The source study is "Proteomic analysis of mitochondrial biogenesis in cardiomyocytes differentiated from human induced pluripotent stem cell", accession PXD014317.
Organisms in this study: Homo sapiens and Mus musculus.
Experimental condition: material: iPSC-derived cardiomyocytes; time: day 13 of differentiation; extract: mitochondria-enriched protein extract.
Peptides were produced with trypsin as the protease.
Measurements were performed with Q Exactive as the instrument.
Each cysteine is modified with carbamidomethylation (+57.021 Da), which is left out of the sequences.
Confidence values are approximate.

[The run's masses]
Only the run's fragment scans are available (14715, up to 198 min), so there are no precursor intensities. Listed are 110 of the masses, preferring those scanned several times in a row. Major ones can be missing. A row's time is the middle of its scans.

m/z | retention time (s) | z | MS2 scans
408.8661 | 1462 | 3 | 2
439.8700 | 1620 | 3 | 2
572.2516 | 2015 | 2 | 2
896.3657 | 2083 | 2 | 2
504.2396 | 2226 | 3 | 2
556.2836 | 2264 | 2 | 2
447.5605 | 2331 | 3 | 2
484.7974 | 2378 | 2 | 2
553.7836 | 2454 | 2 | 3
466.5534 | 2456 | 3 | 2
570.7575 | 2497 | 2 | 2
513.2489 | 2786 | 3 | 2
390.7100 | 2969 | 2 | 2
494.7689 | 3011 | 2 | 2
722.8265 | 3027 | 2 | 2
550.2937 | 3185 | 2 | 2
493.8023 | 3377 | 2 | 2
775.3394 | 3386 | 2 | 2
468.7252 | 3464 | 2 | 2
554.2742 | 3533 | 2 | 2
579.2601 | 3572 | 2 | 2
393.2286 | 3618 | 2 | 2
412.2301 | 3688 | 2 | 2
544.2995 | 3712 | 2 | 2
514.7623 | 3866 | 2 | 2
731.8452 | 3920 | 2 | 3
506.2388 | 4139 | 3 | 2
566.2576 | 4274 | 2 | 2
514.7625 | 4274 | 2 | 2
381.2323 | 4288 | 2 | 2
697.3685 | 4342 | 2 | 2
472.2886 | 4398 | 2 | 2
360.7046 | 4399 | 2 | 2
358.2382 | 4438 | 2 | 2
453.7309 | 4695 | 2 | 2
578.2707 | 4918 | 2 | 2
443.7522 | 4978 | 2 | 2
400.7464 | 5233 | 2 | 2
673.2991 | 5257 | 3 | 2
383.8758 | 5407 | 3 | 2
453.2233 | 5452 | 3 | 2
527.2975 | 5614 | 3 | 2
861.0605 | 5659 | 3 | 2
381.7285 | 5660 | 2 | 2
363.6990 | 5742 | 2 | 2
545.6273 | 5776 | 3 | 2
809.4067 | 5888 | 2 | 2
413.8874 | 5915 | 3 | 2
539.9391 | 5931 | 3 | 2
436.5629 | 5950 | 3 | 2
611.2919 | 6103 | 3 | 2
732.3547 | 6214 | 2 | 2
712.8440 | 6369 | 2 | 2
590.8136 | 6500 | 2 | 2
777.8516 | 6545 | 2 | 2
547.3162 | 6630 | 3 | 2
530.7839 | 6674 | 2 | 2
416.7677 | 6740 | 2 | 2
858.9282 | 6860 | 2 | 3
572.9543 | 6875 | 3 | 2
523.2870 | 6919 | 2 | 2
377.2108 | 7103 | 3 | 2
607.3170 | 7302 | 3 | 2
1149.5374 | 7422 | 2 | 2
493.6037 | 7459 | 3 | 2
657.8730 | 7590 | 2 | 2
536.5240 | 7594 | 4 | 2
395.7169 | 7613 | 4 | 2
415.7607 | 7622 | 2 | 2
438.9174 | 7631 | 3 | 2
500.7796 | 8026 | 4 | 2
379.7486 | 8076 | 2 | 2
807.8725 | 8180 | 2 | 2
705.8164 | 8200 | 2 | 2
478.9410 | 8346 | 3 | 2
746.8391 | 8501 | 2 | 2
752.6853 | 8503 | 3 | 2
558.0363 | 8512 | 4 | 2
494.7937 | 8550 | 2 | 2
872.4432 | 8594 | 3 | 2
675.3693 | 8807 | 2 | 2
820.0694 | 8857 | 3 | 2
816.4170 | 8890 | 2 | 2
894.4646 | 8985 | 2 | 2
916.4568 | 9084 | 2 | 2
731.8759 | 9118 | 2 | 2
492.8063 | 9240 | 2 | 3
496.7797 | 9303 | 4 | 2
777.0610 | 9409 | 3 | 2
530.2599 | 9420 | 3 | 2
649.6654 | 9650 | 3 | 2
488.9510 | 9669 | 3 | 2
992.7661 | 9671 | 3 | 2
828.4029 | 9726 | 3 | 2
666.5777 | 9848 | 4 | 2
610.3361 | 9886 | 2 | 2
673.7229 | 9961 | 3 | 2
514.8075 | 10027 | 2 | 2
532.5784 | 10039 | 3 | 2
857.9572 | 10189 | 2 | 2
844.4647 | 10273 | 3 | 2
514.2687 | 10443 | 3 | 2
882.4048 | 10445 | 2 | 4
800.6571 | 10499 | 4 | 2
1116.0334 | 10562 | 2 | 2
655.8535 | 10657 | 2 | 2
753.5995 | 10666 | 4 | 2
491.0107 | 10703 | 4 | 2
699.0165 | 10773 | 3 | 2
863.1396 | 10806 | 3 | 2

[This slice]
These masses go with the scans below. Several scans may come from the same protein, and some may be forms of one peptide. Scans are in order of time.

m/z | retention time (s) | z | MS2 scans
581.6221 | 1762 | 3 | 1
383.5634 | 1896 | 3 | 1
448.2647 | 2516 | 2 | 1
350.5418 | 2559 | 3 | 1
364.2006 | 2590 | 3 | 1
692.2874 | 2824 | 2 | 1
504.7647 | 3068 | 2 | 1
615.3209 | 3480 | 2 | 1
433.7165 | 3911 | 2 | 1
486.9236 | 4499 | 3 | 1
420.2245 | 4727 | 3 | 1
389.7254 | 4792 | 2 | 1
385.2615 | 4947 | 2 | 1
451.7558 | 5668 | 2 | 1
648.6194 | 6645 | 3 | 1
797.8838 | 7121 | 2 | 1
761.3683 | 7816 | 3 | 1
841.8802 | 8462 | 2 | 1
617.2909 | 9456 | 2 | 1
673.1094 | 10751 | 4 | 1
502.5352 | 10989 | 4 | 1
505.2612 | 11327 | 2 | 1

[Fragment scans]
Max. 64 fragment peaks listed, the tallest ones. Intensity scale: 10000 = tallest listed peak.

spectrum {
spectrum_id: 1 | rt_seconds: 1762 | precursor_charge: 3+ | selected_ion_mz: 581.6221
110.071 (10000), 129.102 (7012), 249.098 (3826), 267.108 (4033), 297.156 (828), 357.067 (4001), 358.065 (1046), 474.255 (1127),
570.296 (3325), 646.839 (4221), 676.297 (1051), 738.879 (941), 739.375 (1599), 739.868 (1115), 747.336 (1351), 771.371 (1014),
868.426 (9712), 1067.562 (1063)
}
Interpreted peaks: 570.296: y(5)+; 771.371: y(7)+ +SN; 868.426: y(8)+ +P; 1067.562: y(10)+ +AK; 646.839: y(12)++ +PQ; 738.879: y(14)++ +PS; 267.108: b(2)+ +[+42.0106]-SH; 676.297: b(6)+; 747.336: b(7)+ +A; 249.098: b(2)-H2O+; 297.156: int PQA; 110.071: Imm-H; 739.375: y(14)++ isotope
Candidates: {"[+42.0106]-SHPSPQAKPSNPSNPR": "strong, 90%"}

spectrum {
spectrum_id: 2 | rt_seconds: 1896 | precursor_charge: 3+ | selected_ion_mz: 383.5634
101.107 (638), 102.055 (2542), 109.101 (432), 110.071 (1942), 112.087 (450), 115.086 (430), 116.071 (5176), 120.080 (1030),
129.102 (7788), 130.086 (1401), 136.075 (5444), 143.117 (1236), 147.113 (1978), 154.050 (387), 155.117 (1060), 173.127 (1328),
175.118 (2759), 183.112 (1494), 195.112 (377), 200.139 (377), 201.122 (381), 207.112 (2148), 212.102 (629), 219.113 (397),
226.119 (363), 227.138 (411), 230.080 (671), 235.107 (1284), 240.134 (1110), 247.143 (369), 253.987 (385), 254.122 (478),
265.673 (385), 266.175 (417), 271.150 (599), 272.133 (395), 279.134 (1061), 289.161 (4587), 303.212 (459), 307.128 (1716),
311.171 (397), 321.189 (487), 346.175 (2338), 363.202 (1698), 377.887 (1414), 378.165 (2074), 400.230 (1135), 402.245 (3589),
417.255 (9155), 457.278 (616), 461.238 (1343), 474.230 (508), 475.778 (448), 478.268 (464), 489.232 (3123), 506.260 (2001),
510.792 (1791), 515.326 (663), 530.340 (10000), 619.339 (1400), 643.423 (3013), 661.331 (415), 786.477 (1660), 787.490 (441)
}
Interpreted peaks: 147.113: y(1)+ +K; 303.212: y(2)+ +R; 417.255: y(3)+ +N; 530.340: y(4)+ +I; 265.673: y(4)++; 643.423: y(5)+ +I; 378.165: b(3)+ +ETF; 506.260: b(4)+ +K; 619.339: b(5)+ +I; 129.102: y(1)-H2O+; 130.086: y(1)-NH3+; 400.230: y(3)-NH3+; 489.232: b(4)-NH3+; 102.055: a(1)+; 377.887: precursor-NH3+++; 101.107: Imm-K; 112.087: Imm-R-NH3; 120.080: Imm-F
Candidates: {"ETFKIINRK": "very strong, 99%"}

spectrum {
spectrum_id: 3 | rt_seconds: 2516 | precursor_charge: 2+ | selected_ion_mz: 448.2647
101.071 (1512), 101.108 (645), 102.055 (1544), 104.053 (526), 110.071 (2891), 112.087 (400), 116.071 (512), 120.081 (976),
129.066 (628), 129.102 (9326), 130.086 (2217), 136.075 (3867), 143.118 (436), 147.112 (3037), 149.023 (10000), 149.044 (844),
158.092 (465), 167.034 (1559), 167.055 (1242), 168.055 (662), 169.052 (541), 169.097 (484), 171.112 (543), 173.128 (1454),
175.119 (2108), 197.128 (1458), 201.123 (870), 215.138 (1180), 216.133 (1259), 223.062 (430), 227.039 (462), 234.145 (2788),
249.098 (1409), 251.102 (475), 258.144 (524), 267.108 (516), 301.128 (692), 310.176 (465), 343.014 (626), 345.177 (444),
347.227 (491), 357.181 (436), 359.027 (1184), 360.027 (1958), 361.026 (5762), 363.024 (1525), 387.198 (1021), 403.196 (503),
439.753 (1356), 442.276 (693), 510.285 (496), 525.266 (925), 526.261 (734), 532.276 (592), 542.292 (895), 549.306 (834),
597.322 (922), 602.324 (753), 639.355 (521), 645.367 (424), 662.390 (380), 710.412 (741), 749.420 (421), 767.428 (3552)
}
Interpreted peaks: 147.112: y(1)+ +K; 234.145: y(2)+ +S; 347.227: y(3)+ +L; 710.412: y(6)+ +YLS; 767.428: y(7)+ +G; 549.306: b(5)+; 662.390: b(6)+ +L; 749.420: b(7)+ +S; 129.102: y(1)-H2O+; 130.086: y(1)-NH3+; 216.133: y(2)-H2O+; 169.097: b(2)-NH3+; 532.276: b(5)-NH3+; 645.367: b(6)-NH3+; 101.108: a(1)+; 439.753: precursor-NH3++; 136.075: Imm-Y
Candidates: {"KGYLSLSK": "very strong, 98%"}

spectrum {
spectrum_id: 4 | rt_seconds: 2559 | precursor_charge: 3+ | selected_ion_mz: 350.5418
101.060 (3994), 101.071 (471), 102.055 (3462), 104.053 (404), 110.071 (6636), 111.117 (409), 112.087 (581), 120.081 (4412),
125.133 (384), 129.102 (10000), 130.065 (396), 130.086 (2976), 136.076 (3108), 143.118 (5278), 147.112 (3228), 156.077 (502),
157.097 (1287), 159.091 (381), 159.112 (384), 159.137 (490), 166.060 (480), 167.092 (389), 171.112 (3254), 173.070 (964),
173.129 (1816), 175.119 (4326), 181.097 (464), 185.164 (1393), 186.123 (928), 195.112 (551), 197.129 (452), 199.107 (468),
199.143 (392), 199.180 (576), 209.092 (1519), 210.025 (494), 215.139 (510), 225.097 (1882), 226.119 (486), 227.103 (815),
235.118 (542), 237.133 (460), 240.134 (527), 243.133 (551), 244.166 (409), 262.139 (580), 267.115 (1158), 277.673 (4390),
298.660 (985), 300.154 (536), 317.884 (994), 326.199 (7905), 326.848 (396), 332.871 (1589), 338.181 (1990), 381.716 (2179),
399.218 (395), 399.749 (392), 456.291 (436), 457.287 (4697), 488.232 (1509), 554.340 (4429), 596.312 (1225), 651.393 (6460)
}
Interpreted peaks: 175.119: y(1)+ +R; 457.287: y(4)+ +PGK; 554.340: y(5)+ +P; 277.673: y(5)++; 651.393: y(6)+ +P; 326.199: y(6)++; 157.097: b(2)+ +VG; 381.716: y(7)-H2O++; 129.102: a(2)+; 300.154: int GLE; 102.055: Imm-E; 112.087: Imm-R-NH3
Candidates: {"VGLEPPPGKR": "very strong, 99%"}

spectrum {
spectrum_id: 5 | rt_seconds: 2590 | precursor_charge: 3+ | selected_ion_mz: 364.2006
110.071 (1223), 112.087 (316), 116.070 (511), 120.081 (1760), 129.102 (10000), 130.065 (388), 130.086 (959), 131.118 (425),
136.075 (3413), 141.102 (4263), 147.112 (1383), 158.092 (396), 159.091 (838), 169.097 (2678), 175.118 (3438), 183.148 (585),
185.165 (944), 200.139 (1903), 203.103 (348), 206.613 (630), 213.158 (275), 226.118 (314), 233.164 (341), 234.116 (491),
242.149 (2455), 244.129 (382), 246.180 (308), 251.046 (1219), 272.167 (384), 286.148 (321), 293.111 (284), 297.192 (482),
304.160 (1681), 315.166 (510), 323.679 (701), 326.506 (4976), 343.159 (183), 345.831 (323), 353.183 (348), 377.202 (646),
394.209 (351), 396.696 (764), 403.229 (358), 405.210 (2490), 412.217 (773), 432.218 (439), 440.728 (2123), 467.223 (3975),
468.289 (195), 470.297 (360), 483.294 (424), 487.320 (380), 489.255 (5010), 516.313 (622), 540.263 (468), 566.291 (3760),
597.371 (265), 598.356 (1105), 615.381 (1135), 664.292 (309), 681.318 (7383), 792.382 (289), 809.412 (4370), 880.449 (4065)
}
Interpreted peaks: 175.118: y(1)+ +R; 304.160: y(2)+ +E; 467.223: y(3)+ +Y; 234.116: y(3)++; 566.291: y(4)+ +V; 681.318: y(5)+ +D; 809.412: y(6)+ +K; 405.210: y(6)++; 880.449: y(7)+ +A; 440.728: y(7)++; 489.255: y(8)++ +P; 326.506: y(8)+++; 158.092: y(1)-NH3+; 286.148: y(2)-H2O+; 664.292: y(5)-NH3+; 792.382: y(6)-NH3+; 396.696: y(6)-NH3++; 432.218: y(7)-NH3++; 183.148: a(2)+; 141.102: int PA-CO; 169.097: int PA; 200.139: int AK; 244.129: int KD; 293.111: int YE; 297.192: int PAK; 315.166: int AKD; 412.217: int PAKD; 112.087: Imm-R-NH3; 136.075: Imm-Y
Candidates: {"LPAKDVYER": "very strong, 99%"}

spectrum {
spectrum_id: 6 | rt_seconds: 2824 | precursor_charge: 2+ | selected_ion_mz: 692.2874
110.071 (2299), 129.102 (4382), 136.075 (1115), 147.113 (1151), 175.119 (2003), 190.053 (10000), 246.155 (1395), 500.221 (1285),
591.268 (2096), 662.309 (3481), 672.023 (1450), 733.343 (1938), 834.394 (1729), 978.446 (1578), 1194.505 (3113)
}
Interpreted peaks: 175.119: y(1)+ +R; 246.155: y(2)+ +A; 591.268: y(5)+ +SEE; 662.309: y(6)+ +A; 733.343: y(7)+ +A; 834.394: y(8)+ +T; 978.446: y(10)+ +GS; 190.053: b(1)+ +[+42.0106]-M[+15.9949]
Candidates: {"[+42.0106]-M[+15.9949]ESGSTAASEEAR": "very strong, 99%"}

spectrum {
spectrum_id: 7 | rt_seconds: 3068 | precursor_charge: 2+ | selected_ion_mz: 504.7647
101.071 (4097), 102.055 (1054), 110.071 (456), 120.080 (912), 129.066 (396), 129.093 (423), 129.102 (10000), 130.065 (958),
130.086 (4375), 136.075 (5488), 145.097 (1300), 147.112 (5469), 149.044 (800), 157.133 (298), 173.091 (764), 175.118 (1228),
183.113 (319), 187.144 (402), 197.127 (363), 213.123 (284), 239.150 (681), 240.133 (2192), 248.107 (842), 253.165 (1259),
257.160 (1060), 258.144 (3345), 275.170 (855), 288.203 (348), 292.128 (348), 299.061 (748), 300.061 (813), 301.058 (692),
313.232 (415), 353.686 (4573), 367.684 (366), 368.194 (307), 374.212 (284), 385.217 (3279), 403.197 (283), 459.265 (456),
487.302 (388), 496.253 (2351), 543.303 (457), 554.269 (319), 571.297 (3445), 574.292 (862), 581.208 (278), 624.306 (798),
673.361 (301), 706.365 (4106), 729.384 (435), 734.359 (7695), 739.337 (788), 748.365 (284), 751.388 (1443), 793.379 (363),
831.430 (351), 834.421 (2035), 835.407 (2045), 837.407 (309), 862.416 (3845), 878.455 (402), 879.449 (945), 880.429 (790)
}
Interpreted peaks: 147.112: y(1)+ +K; 275.170: y(2)+ +Q; 624.306: y(4)+ +WY; 739.337: y(5)+ +D; 385.217: b(3)+ +IRD; 571.297: b(4)+ +W; 734.359: b(5)+ +Y; 367.684: b(5)++; 862.416: b(6)+ +Q; 129.102: y(1)-H2O+; 130.086: y(1)-NH3+; 257.160: y(2)-H2O+; 258.144: y(2)-NH3+; 253.165: b(2)-NH3+; 368.194: b(3)-NH3+; 554.269: b(4)-NH3+; 543.303: a(4)+; 706.365: a(5)+; 834.421: a(6)+; 496.253: precursor-NH3++; 292.128: int YQ; 101.071: Imm-Q; 136.075: Imm-Y
Candidates: {"IRDWYQK": "very strong, 99%"}

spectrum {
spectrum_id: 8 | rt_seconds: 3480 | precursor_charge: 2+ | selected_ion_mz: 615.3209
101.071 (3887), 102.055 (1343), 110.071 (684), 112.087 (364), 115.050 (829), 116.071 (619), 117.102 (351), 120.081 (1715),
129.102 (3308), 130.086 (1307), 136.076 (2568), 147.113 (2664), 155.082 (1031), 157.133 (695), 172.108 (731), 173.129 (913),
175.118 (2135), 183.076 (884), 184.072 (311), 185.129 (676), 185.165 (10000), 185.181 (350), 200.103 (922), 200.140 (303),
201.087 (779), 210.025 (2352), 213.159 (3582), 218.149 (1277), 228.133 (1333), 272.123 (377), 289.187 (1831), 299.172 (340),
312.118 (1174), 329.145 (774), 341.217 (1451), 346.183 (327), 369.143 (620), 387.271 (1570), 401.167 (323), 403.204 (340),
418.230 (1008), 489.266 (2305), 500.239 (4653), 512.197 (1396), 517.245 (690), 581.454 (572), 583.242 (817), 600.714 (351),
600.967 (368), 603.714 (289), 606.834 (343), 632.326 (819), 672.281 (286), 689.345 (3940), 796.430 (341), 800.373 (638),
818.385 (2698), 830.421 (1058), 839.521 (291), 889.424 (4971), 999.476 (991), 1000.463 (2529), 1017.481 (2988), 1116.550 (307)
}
Interpreted peaks: 147.113: y(1)+ +K; 218.149: y(2)+ +A; 289.187: y(3)+ +A; 418.230: y(4)+ +E; 489.266: y(5)+ +A; 632.326: y(6)+ +E[+14.0157]; 689.345: y(7)+ +G; 818.385: y(8)+ +E; 889.424: y(9)+ +A; 1017.481: y(10)+ +Q; 1116.550: y(11)+ +V; 213.159: b(2)+ +IV; 341.217: b(3)+ +Q; 129.102: y(1)-H2O+; 130.086: y(1)-NH3+; 200.140: y(2)-H2O+; 800.373: y(8)-H2O+; 999.476: y(10)-H2O+; 1000.463: y(10)-NH3+; 500.239: y(10)-H2O++; 185.165: a(2)+; 172.108: int QA-CO; 183.076: int AE-H2O; 200.103: int QA; 201.087: int AE; 228.133: int VQ; 272.123: int GE[+14.0157]A; 299.172: int VQA; 329.145: int QAE; 401.167: int AEGE[+14.0157]; 101.071: Imm-Q; 102.055: Imm-E
Candidates: {"IVQAEGE[+14.0157]AEAAK": "strong, 90%"}

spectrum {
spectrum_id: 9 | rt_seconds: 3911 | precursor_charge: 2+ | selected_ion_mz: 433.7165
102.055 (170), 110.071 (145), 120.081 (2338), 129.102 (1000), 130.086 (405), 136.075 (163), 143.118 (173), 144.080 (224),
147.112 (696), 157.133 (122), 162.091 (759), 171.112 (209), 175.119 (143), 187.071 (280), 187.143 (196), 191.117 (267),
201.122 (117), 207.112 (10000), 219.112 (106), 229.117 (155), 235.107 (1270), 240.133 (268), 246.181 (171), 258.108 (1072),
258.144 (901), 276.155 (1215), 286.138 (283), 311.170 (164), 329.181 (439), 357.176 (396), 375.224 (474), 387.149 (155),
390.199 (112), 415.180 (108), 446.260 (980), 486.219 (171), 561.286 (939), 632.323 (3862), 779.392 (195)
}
Interpreted peaks: no ion series assigned
Candidates: not identified

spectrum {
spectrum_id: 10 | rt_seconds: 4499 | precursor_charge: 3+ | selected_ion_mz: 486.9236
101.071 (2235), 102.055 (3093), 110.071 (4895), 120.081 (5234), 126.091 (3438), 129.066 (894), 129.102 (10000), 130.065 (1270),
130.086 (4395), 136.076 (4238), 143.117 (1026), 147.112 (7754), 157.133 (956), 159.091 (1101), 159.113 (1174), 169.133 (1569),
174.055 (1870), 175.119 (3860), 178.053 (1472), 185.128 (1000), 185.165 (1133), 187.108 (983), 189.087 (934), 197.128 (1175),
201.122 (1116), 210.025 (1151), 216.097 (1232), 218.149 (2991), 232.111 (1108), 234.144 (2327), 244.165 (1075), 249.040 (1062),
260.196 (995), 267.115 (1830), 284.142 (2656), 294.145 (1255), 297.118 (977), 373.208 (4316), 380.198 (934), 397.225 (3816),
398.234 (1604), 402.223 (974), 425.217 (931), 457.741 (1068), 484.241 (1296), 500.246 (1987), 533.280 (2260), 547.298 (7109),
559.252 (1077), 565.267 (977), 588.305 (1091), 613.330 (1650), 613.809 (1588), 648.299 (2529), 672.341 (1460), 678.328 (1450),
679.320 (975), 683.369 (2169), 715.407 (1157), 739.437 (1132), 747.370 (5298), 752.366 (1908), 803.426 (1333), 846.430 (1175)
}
Interpreted peaks: 147.112: y(1)+ +K; 373.208: y(3)+ +PE; 648.299: y(5)+ +M[+15.9949]Q; 747.370: y(6)+ +V; 846.430: y(7)+ +V; 187.108: b(2)+ +VS; 500.246: b(5)+ +QGQ; 613.330: b(6)+ +L; 129.102: y(1)-H2O+; 130.086: y(1)-NH3+; 484.241: y(4)-NH3+; 683.369: y(6)-CH4SO+; 159.113: a(2)+; 101.071: Imm-Q; 102.055: Imm-E
Candidates: {"VSQGQLVVM[+15.9949]QPEK": "very strong, 99%"}

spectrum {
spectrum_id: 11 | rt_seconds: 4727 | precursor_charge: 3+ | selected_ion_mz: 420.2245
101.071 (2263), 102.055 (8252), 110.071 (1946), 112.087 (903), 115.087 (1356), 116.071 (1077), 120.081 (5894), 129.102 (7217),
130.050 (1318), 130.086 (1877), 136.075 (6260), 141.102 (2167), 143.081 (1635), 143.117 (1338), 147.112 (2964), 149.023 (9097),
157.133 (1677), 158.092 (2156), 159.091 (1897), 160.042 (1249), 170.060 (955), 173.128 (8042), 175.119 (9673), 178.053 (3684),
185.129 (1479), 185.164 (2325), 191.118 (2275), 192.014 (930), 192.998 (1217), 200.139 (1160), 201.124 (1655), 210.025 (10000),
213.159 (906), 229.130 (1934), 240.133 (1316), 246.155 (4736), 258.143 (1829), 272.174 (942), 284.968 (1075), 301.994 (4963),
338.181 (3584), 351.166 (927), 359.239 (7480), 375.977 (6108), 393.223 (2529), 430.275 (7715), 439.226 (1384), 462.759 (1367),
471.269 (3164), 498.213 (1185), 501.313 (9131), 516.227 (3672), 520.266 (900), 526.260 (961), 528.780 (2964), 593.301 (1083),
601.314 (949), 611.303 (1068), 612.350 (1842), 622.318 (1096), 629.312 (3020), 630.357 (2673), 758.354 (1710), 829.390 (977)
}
Interpreted peaks: 175.119: y(1)+ +R; 246.155: y(2)+ +A; 359.239: y(3)+ +L; 430.275: y(4)+ +A; 501.313: y(5)+ +A; 351.166: b(5)++; 758.354: b(6)+ +G; 829.390: b(7)+ +A; 158.092: y(1)-NH3+; 229.130: y(2)-NH3+; 112.087: Imm-R-NH3
Candidates: {"MPRCRGAALAR": "very strong, 99%"}

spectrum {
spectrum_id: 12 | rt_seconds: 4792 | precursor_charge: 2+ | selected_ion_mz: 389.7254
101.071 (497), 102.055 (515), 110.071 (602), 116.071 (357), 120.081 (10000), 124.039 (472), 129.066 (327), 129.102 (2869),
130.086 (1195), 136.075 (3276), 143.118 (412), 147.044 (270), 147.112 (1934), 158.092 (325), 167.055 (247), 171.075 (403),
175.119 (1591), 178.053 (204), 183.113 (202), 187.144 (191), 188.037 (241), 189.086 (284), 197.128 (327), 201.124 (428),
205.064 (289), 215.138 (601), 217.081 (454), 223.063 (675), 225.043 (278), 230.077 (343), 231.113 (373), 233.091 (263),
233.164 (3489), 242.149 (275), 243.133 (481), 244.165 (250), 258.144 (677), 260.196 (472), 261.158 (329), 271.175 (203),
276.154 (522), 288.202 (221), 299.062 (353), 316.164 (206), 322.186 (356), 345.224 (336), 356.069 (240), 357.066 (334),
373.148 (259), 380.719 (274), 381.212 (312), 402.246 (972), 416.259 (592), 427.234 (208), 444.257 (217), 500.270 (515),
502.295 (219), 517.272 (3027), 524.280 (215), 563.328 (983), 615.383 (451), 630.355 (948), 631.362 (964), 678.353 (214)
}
Interpreted peaks: no ion series assigned
Candidates: no peptide assigned

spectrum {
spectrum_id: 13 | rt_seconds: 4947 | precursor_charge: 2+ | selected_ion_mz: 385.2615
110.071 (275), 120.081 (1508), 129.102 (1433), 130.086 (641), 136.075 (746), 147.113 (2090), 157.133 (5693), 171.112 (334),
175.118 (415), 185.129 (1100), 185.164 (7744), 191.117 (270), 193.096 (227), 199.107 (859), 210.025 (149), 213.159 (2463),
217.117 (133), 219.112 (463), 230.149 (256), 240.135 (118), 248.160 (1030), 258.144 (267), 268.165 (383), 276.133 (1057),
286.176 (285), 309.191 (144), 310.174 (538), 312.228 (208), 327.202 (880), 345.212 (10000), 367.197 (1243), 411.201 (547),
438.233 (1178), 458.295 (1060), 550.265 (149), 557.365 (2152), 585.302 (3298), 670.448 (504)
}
Interpreted peaks: 147.113: y(1)+ +K; 248.160: y(2)+ +T; 458.295: y(4)+ +PL; 557.365: y(5)+ +V; 213.159: b(2)+ +IV; 312.228: b(3)+ +V; 129.102: y(1)-H2O+; 130.086: y(1)-NH3+; 230.149: y(2)-H2O+; 185.164: a(2)+
Candidates: {"IVVPLTK": "weak, 45%", "IVVLPTK": "very weak, 10%"}
Two adjacent residues could be the other way round.

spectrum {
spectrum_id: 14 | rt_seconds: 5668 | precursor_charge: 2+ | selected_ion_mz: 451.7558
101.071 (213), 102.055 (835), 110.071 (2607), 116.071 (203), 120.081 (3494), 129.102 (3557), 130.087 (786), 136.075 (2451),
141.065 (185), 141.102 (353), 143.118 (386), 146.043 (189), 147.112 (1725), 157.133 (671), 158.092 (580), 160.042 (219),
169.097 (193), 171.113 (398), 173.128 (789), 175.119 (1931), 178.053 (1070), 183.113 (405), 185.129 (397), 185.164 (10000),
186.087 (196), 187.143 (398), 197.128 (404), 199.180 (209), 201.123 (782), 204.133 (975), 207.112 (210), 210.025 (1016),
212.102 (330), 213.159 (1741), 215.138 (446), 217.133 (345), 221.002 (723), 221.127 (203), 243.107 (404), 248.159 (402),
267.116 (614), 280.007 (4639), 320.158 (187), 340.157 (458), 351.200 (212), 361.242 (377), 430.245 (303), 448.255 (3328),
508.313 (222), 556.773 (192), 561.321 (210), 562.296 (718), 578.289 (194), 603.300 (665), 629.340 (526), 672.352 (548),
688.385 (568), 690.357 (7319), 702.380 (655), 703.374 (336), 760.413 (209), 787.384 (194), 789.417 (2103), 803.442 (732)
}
Interpreted peaks: 147.112: y(1)+ +K; 204.133: y(2)+ +G; 351.200: y(3)+ +F; 448.255: y(4)+ +P; 562.296: y(5)+ +N; 690.357: y(7)+ +GA; 789.417: y(8)+ +V; 213.159: b(2)+ +LV; 129.102: y(1)-H2O+; 130.087: y(1)-NH3+; 430.245: y(4)-H2O+; 185.164: a(2)+; 158.092: int AN-CO; 186.087: int AN; 212.102: int NP; 243.107: int GAN; 120.081: Imm-F
Candidates: {"LVGANPFGK": "very strong, 99%"}

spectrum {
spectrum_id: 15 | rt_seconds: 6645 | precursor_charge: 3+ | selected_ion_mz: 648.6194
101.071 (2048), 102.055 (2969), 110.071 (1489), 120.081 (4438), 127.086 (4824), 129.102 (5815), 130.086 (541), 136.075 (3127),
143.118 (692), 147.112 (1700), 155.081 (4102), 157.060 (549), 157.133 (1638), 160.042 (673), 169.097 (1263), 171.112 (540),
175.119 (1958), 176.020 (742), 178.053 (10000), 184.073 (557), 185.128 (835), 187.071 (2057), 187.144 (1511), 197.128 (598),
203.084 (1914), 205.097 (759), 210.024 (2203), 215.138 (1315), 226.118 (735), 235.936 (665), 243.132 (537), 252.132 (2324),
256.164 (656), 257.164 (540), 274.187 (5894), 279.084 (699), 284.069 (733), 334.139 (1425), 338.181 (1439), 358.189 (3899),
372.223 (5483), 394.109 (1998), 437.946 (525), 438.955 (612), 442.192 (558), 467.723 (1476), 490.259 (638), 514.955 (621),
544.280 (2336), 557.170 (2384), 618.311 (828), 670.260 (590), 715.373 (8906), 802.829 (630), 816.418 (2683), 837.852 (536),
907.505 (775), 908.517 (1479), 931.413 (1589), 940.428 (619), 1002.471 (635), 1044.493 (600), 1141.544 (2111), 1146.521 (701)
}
Interpreted peaks: 175.119: y(1)+ +R; 274.187: y(2)+ +V; 490.259: y(4)+ +TD; 618.311: y(5)+ +Q; 715.373: y(6)+ +P; 358.189: y(6)++; 816.418: y(7)+ +T; 1002.471: y(9)+ +GE; 1146.521: y(11)+ +GS; 279.084: b(2)+ +MM[+15.9949]; 394.109: b(3)+ +D; 557.170: b(4)+ +Y; 670.260: b(5)+ +L; 257.164: y(2)-NH3+; 442.192: int PQTD; 101.071: Imm-Q; 102.055: Imm-E; 136.075: Imm-Y
Candidates: {"MM[+15.9949]DYLQGSGETPQTDVR": "weak, 50%", "M[+15.9949]MDYLQGSGETPQTDVR": "weak, 45%"}
Localization is not certain.

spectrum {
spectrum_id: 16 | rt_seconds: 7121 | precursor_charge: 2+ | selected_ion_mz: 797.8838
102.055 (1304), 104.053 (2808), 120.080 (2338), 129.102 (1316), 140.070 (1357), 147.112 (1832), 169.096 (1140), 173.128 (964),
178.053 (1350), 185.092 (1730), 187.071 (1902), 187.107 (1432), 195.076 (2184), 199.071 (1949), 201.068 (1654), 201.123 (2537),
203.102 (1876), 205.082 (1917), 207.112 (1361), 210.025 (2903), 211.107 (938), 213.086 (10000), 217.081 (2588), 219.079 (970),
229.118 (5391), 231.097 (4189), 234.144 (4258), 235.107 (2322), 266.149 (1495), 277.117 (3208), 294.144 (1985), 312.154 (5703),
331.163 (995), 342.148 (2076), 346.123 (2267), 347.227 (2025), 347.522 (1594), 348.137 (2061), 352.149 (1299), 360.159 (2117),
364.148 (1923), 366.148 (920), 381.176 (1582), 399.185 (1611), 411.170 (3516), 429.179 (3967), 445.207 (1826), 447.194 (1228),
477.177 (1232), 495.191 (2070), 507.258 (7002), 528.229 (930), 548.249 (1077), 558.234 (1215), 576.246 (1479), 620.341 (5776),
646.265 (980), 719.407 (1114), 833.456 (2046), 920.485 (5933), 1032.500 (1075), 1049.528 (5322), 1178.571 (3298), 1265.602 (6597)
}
Interpreted peaks: 147.112: y(1)+ +K; 234.144: y(2)+ +S; 347.227: y(3)+ +L; 507.258: y(4)+ +C; 620.341: y(5)+ +L; 719.407: y(6)+ +V; 833.456: y(7)+ +N; 920.485: y(8)+ +S; 1049.528: y(9)+ +E; 1178.571: y(10)+ +E; 1265.602: y(11)+ +S; 231.097: b(2)+ +ET; 129.102: y(1)-H2O+; 1032.500: y(9)-NH3+; 213.086: b(2)-H2O+; 312.154: b(3)-H2O+; 399.185: b(4)-H2O+; 528.229: b(5)-H2O+; 102.055: a(1)+; 203.102: a(2)+; 169.096: int VS-H2O; 173.128: int TV-CO; 187.107: int VS; 199.071: int SE-H2O; 201.123: int TV; 217.081: int SE; 346.123: int SEE
Candidates: {"ETVSEESNVLCLSK": "very strong, 99%"}

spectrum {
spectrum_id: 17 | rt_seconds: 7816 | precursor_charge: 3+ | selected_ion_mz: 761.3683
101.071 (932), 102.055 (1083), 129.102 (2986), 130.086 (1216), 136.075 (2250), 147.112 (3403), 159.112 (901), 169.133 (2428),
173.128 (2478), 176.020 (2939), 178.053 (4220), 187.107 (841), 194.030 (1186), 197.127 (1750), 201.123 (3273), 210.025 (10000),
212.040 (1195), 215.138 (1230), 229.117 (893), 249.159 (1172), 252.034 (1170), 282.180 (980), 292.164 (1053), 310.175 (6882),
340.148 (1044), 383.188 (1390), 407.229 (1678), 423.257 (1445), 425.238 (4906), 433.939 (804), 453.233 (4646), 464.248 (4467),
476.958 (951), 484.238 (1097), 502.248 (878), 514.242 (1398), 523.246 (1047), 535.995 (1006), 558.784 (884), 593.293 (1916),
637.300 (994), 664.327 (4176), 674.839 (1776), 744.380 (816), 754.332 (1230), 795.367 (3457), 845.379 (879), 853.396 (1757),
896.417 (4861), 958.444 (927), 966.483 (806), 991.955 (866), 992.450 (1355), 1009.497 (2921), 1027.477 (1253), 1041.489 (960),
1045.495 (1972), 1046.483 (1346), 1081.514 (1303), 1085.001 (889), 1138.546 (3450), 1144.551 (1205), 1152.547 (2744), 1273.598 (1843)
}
Interpreted peaks: 147.112: y(1)+ +K; 310.175: y(2)+ +Y; 407.229: y(3)+ +P; 464.248: y(4)+ +G; 593.293: y(5)+ +E; 664.327: y(6)+ +A; 795.367: y(7)+ +M; 896.417: y(8)+ +T; 1009.497: y(9)+ +L; 1138.546: y(10)+ +E; 991.955: y(18)++; 1041.489: y(19)++ +V; 1085.001: y(20)++ +S; 201.123: b(2)+ +LS; 958.444: b(9)+; 1045.495: b(10)+ +S; 523.246: b(10)++; 1144.551: b(11)+ +V; 1273.598: b(12)+ +E; 637.300: b(12)++; 129.102: y(1)-H2O+; 130.086: y(1)-NH3+; 282.180: b(3)-H2O+; 292.164: b(6)-NH3++; 1027.477: b(10)-H2O+; 514.242: b(10)-H2O++; 173.128: a(2)+; 159.112: int SV-CO; 187.107: int SV; 197.127: int LT-H2O; 215.138: int LT; 229.117: int VE; 102.055: Imm-E; 136.075: Imm-Y; 992.450: y(18)++ isotope
Candidates: {"LSVSGRDENSVELTMAEGPYK": "very strong, 99%"}

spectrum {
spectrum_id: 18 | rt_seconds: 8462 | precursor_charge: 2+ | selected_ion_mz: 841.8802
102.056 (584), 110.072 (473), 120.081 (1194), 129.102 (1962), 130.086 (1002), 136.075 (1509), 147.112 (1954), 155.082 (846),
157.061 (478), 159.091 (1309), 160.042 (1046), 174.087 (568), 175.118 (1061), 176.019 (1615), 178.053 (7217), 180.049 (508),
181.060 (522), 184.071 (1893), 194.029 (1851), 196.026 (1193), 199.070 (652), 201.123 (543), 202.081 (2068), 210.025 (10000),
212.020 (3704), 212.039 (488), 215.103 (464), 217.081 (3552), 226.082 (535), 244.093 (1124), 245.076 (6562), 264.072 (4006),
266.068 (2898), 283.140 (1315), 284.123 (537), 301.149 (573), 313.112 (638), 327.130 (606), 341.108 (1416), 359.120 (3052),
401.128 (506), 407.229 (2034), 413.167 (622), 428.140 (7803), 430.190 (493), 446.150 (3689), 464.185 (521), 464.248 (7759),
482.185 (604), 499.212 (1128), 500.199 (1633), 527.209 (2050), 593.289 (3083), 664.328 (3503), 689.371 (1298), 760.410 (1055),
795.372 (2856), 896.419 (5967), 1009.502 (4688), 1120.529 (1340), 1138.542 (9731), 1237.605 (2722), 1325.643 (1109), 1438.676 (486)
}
Compared with scan 17, the neutral mass is about 599.34 Da lighter. Shared peaks include scan 17's y(3)+, y(4)+, y(5)+, y(6)+, y(7)+, y(8)+, y(9)+ and y(10)+. Moved by the same mass: scan 17's b(10)+ to 446.150 (b(4)+ here).
Interpreted peaks: 147.112: y(1)+ +K; 407.229: y(3)+ +PY; 464.248: y(4)+ +G; 593.289: y(5)+ +E; 664.328: y(6)+ +A; 795.372: y(7)+ +M; 896.419: y(8)+ +T; 1009.502: y(9)+ +L; 1138.542: y(10)+ +E; 1237.605: y(11)+ +V; 1438.676: y(13)+ +NS; 245.076: b(2)+ +DE; 359.120: b(3)+ +N; 446.150: b(4)+ +S; 129.102: y(1)-H2O+; 130.086: y(1)-NH3+; 1120.529: y(10)-H2O+; 341.108: b(3)-H2O+; 428.140: b(4)-H2O+; 527.209: b(5)-H2O+; 217.081: a(2)+; 155.082: int GP; 174.087: int NS-CO; 184.071: int NS-H2O; 202.081: int NS; 226.082: int EN-H2O; 244.093: int EN; 283.140: int NSV-H2O; 284.123: int EGP; 301.149: int NSV; 430.190: int ENSV; 102.056: Imm-E; 136.075: Imm-Y
Candidates: {"DENSVELTMAEGPYK": "very strong, 99%"}

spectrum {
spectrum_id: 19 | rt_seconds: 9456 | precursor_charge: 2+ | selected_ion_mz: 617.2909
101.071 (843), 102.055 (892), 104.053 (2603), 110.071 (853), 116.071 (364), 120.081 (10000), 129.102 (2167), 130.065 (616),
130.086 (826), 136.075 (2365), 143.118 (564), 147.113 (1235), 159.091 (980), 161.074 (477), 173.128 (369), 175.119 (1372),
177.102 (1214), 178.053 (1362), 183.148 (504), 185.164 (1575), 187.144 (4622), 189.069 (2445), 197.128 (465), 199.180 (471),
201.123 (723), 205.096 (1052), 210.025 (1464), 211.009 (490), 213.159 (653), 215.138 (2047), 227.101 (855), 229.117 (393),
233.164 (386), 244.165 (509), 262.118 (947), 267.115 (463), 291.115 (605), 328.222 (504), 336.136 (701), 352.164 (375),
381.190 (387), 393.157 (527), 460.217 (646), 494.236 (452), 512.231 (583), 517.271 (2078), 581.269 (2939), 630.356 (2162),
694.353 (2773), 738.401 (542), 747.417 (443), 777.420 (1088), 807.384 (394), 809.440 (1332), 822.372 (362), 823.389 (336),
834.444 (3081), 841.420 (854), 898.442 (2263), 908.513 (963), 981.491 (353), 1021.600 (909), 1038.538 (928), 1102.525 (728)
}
Interpreted peaks: 175.119: y(1)+ +R; 494.236: y(4)+ +M[+15.9949]TA; 581.269: y(5)+ +S; 694.353: y(6)+ +L; 841.420: y(7)+ +F; 898.442: y(8)+ +G; 1102.525: y(10)+ +GF; 189.069: b(2)+ +MG; 336.136: b(3)+ +F; 393.157: b(4)+ +G; 517.271: y(5)-CH4SO+; 630.356: y(6)-CH4SO+; 777.420: y(7)-CH4SO+; 834.444: y(8)-CH4SO+; 1038.538: y(10)-CH4SO+; 161.074: a(2)+; 262.118: int GFG; 352.164: int FGF; 104.053: Imm-M; 120.081: Imm-F
Candidates: {"MGFGFLSM[+15.9949]TAR": "very strong, 99%"}

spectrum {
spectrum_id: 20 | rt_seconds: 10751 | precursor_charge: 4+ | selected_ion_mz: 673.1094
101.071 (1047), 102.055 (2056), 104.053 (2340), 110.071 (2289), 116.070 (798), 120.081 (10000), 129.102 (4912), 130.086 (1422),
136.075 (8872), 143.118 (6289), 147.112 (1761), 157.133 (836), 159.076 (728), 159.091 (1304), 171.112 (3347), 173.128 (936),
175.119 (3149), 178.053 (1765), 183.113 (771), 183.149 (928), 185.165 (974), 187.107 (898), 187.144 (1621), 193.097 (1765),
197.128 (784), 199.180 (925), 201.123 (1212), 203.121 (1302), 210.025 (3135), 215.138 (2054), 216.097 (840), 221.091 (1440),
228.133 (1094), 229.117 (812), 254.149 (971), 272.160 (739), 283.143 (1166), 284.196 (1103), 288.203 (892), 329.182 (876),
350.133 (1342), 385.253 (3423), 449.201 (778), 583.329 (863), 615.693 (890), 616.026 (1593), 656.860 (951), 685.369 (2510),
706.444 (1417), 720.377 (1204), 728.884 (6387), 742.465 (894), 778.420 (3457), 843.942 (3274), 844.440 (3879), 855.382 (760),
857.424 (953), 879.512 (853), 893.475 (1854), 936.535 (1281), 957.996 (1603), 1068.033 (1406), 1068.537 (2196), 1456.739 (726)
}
Interpreted peaks: 175.119: y(1)+ +R; 288.203: y(2)+ +L; 385.253: y(3)+ +P; 879.512: y(7)+; 936.535: y(8)+ +G; 583.329: y(10)++ +TQ; 656.860: y(11)++ +F; 685.369: y(12)++ +G; 728.884: y(13)++ +S; 778.420: y(14)++ +V; 843.942: y(15)++ +M; 893.475: y(16)++ +V; 957.996: y(17)++ +E; 1068.033: y(19)++ +GY; 171.112: b(2)+ +GL; 284.196: b(3)+ +I; 720.377: y(13)-NH3++; 143.118: a(2)+; 159.076: int TG; 187.107: int VS; 187.144: int IT-CO; 193.097: int GY-CO; 197.128: int IT-H2O; 201.123: int EV-CO; 215.138: int IT; 221.091: int GY; 228.133: int GIG; 229.117: int EV; 254.149: int ITG-H2O; 272.160: int ITG; 329.182: int TGIG; 350.133: int GYE; 449.201: int GYEV; 101.071: Imm-Q; 102.055: Imm-E; 104.053: Imm-M; 110.071: Imm-H; 120.081: Imm-F; 136.075: Imm-Y; 844.440: y(15)++ isotope; 1068.537: y(19)++ isotope
Candidates: {"GLITGIGYEVMVSGFTQGHQTKPLR": "very strong, 99%"}

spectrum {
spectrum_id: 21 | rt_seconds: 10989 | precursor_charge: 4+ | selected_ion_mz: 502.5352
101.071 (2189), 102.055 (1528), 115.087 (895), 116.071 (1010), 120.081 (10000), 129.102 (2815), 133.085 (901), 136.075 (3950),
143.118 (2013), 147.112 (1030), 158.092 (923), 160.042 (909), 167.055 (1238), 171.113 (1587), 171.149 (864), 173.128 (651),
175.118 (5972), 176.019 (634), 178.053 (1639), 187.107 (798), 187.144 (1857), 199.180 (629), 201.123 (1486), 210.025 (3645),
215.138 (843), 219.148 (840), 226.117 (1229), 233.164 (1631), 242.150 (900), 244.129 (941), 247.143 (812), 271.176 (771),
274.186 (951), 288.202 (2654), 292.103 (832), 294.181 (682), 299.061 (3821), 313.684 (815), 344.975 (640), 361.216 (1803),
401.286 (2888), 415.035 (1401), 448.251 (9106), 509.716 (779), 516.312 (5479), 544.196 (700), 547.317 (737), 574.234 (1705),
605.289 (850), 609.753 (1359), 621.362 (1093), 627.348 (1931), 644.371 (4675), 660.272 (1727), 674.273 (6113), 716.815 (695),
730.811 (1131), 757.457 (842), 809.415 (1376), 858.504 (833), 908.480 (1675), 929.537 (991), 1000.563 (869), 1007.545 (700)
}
Interpreted peaks: 175.118: y(1)+ +R; 288.202: y(2)+ +I; 401.286: y(3)+ +I; 516.312: y(4)+ +D; 644.371: y(5)+ +Q; 757.457: y(6)+ +L; 858.504: y(7)+ +T; 929.537: y(8)+ +A; 1000.563: y(9)+ +A; 809.415: b(6)+; 908.480: b(7)+ +V; 1007.545: b(8)+ +V; 158.092: y(1)-NH3+; 271.176: y(2)-NH3+; 627.348: y(5)-NH3+; 313.684: y(5)-H2O++; 226.117: int AAT-H2O; 242.150: int VAA; 244.129: int AAT; 101.071: Imm-Q; 102.055: Imm-E; 120.081: Imm-F; 136.075: Imm-Y
Candidates: {"LKQEYFVVAATLQDIIR": "very strong, 99%"}

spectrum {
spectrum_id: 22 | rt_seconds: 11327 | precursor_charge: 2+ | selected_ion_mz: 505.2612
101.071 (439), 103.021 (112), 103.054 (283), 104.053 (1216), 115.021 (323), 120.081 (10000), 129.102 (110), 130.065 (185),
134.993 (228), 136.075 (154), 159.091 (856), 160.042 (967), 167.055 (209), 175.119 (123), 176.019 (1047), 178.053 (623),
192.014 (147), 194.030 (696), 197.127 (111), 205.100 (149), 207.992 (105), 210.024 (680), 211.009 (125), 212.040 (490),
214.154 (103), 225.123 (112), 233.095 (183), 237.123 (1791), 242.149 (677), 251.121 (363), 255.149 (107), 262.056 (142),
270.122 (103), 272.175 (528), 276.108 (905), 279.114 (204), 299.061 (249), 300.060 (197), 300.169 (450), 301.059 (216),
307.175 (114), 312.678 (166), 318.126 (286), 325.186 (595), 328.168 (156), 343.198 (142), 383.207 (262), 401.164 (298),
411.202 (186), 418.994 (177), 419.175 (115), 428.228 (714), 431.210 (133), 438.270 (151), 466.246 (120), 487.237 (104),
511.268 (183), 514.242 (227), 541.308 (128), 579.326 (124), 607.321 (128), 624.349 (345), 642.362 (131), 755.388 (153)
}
Interpreted peaks: 237.123: y(2)+ +FA; 300.169: b(2)+ +WL; 428.228: b(3)+ +Q; 541.308: b(4)+ +L; 642.362: b(5)+ +T; 411.202: b(3)-NH3+; 624.349: b(5)-H2O+; 755.388: b(6)-H2O+; 272.175: a(2)+; 205.100: int TM-CO; 214.154: int LQ-CO; 233.095: int TM; 242.149: int LQ; 251.121: int MF-CO; 279.114: int MF; 325.186: int QLT-H2O; 343.198: int QLT; 101.071: Imm-Q; 104.053: Imm-M; 120.081: Imm-F; 159.091: Imm-W
Candidates: {"WLQLTMFA": "very strong, 98%"}

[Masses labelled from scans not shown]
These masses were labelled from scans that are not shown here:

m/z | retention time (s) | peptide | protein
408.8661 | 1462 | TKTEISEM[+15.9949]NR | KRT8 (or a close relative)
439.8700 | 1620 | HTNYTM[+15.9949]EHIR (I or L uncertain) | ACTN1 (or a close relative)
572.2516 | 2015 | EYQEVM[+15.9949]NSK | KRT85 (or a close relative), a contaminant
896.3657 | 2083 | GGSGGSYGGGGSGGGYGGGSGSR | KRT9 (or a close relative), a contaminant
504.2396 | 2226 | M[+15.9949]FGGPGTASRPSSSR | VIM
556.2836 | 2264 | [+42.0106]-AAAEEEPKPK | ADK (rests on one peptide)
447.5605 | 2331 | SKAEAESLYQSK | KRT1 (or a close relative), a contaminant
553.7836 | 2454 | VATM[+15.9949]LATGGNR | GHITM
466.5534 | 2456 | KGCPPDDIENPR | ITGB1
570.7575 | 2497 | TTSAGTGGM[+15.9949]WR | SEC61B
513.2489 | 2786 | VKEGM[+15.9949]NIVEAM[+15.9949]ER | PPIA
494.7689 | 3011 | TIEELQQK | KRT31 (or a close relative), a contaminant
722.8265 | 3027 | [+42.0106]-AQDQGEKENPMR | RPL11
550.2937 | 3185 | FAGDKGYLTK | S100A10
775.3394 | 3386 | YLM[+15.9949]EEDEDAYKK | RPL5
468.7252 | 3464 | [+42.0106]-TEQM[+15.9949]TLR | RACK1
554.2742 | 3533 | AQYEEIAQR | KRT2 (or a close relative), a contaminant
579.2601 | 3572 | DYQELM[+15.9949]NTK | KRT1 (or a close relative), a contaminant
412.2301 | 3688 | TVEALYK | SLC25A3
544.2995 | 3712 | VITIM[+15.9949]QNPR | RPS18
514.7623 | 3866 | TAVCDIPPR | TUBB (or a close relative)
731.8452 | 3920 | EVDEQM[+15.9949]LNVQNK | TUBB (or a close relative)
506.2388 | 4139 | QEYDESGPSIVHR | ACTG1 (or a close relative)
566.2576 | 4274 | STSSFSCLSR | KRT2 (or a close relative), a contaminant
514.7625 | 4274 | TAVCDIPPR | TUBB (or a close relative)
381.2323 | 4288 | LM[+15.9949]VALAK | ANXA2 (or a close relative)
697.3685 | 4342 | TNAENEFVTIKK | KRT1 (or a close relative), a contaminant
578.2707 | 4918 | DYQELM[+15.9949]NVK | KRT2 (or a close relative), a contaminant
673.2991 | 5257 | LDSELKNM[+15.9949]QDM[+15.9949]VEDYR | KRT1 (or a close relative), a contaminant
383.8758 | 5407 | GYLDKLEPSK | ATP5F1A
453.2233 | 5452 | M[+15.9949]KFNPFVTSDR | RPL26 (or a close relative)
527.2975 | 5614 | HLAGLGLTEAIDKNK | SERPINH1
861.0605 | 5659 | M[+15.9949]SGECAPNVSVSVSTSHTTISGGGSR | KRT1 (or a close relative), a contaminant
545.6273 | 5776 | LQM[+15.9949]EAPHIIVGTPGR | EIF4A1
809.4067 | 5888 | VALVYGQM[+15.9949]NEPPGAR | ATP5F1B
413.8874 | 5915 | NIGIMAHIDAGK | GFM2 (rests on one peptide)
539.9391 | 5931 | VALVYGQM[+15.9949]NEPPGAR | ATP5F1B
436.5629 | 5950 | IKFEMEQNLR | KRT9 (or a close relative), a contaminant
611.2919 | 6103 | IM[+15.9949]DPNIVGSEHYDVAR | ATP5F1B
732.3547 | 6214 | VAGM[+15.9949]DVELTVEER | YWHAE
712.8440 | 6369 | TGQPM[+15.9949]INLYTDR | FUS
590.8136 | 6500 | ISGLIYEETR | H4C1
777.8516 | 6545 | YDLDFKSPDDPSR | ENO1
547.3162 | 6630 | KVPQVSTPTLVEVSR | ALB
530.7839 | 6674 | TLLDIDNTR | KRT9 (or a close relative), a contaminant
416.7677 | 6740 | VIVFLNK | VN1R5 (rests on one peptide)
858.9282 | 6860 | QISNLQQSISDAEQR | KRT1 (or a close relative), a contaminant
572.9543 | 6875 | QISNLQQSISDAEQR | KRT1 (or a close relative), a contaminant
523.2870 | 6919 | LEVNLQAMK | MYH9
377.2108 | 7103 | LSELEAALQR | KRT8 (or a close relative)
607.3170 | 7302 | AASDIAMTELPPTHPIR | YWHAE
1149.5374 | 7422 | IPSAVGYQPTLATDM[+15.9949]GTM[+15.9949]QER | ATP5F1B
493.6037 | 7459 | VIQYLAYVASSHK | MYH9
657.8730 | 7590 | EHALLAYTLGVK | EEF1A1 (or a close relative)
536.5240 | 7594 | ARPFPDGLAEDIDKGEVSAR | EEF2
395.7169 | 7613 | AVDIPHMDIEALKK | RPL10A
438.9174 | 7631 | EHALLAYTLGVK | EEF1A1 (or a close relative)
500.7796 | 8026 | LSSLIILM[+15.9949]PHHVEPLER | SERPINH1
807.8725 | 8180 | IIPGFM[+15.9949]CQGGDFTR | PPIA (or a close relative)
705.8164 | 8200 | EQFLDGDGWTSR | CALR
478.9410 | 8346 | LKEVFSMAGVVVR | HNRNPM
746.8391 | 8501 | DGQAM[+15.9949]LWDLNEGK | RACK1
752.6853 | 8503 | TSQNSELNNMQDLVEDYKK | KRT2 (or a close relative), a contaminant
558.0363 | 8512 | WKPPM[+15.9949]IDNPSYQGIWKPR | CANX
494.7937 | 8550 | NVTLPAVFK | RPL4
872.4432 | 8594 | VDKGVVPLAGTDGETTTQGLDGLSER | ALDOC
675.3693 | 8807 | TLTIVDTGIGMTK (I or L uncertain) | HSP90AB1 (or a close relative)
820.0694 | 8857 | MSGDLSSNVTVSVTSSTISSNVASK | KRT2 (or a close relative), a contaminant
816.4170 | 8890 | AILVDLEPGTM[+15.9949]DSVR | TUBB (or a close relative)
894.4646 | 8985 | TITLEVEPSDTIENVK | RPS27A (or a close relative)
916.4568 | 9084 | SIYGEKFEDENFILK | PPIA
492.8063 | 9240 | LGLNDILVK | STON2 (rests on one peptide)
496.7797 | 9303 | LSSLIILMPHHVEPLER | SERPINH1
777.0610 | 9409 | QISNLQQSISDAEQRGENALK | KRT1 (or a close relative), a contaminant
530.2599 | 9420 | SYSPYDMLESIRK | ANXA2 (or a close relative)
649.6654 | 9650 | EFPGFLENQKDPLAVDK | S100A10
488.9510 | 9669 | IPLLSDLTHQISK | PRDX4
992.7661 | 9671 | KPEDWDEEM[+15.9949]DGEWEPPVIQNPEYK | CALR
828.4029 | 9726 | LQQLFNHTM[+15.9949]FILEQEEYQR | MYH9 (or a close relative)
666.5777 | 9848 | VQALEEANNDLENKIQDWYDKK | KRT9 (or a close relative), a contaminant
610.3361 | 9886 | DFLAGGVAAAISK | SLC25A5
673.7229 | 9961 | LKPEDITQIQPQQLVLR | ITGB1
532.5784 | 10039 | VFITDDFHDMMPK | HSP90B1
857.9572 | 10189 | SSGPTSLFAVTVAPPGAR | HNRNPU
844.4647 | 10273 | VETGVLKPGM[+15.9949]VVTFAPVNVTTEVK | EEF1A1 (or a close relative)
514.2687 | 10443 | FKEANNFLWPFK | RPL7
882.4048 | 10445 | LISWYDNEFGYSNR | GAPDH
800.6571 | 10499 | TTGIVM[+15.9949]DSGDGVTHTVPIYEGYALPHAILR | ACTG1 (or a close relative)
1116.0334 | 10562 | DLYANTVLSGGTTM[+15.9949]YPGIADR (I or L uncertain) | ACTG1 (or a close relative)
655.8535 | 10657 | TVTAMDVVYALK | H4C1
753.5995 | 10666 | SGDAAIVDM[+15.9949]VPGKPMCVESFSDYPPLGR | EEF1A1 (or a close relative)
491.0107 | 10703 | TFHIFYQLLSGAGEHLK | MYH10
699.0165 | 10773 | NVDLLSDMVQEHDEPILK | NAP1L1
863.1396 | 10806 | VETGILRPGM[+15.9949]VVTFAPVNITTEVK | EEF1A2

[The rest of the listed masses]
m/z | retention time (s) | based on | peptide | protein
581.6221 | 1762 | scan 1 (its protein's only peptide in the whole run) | [+42.0106]-SHPSPQAKPSNPSNPR | PPID (rests on one peptide)
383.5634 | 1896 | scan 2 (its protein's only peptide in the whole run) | ETFKIINRK | ZDBF2 (rests on one peptide)
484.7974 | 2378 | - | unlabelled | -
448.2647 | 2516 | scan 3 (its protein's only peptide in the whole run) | KGYLSLSK | ABHD16A (rests on one peptide)
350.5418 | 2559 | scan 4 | VGLEPPPGKR | NTPCR
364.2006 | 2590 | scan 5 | LPAKDVYER | PODXL
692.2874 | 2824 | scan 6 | [+42.0106]-M[+15.9949]ESGSTAASEEAR | PRKAR1A
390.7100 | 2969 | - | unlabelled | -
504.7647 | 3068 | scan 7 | IRDWYQK | KRT19 (or a close relative)
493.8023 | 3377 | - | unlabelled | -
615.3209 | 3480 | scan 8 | IVQAEGE[+14.0157]AEAAK | PHB2
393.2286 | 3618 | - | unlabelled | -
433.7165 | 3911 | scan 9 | unlabelled | -
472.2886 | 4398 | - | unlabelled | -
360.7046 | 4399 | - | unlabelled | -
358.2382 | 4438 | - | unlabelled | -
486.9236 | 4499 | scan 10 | VSQGQLVVM[+15.9949]QPEK | PDIA4
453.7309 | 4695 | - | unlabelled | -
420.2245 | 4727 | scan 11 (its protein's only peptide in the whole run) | MPRCRGAALAR | Asap3 (rests on one peptide)
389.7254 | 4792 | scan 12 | unlabelled | -
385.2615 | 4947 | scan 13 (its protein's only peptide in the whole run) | IVVPLTK (only a guess) | HERVK_113 (or a close relative), if the peptide is right (rests on one peptide)
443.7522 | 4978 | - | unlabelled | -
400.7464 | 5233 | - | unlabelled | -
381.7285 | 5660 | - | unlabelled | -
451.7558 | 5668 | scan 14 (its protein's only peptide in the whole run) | LVGANPFGK | COLGALT2 (rests on one peptide)
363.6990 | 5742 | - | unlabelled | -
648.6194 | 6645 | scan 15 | MM[+15.9949]DYLQGSGETPQTDVR (site uncertain) | GANAB
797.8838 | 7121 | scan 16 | ETVSEESNVLCLSK | EEF2
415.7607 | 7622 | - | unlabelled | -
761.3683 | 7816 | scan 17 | LSVSGRDENSVELTMAEGPYK | GANAB
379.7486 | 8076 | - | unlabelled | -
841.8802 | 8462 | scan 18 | DENSVELTMAEGPYK | GANAB
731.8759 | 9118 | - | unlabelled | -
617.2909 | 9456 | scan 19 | MGFGFLSM[+15.9949]TAR | LIN28A
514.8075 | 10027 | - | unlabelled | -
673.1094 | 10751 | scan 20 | GLITGIGYEVMVSGFTQGHQTKPLR | TNC
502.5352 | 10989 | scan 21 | LKQEYFVVAATLQDIIR | PYGB (or a close relative)
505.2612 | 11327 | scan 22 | WLQLTMFA | CAPN1

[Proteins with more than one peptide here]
- Scans 15, 17 and 18: 3 peptides of Neutral alpha-glucosidase AB (GANAB, Q14697). These scans cover residues 128-148 and 338-354 of its 944 residues.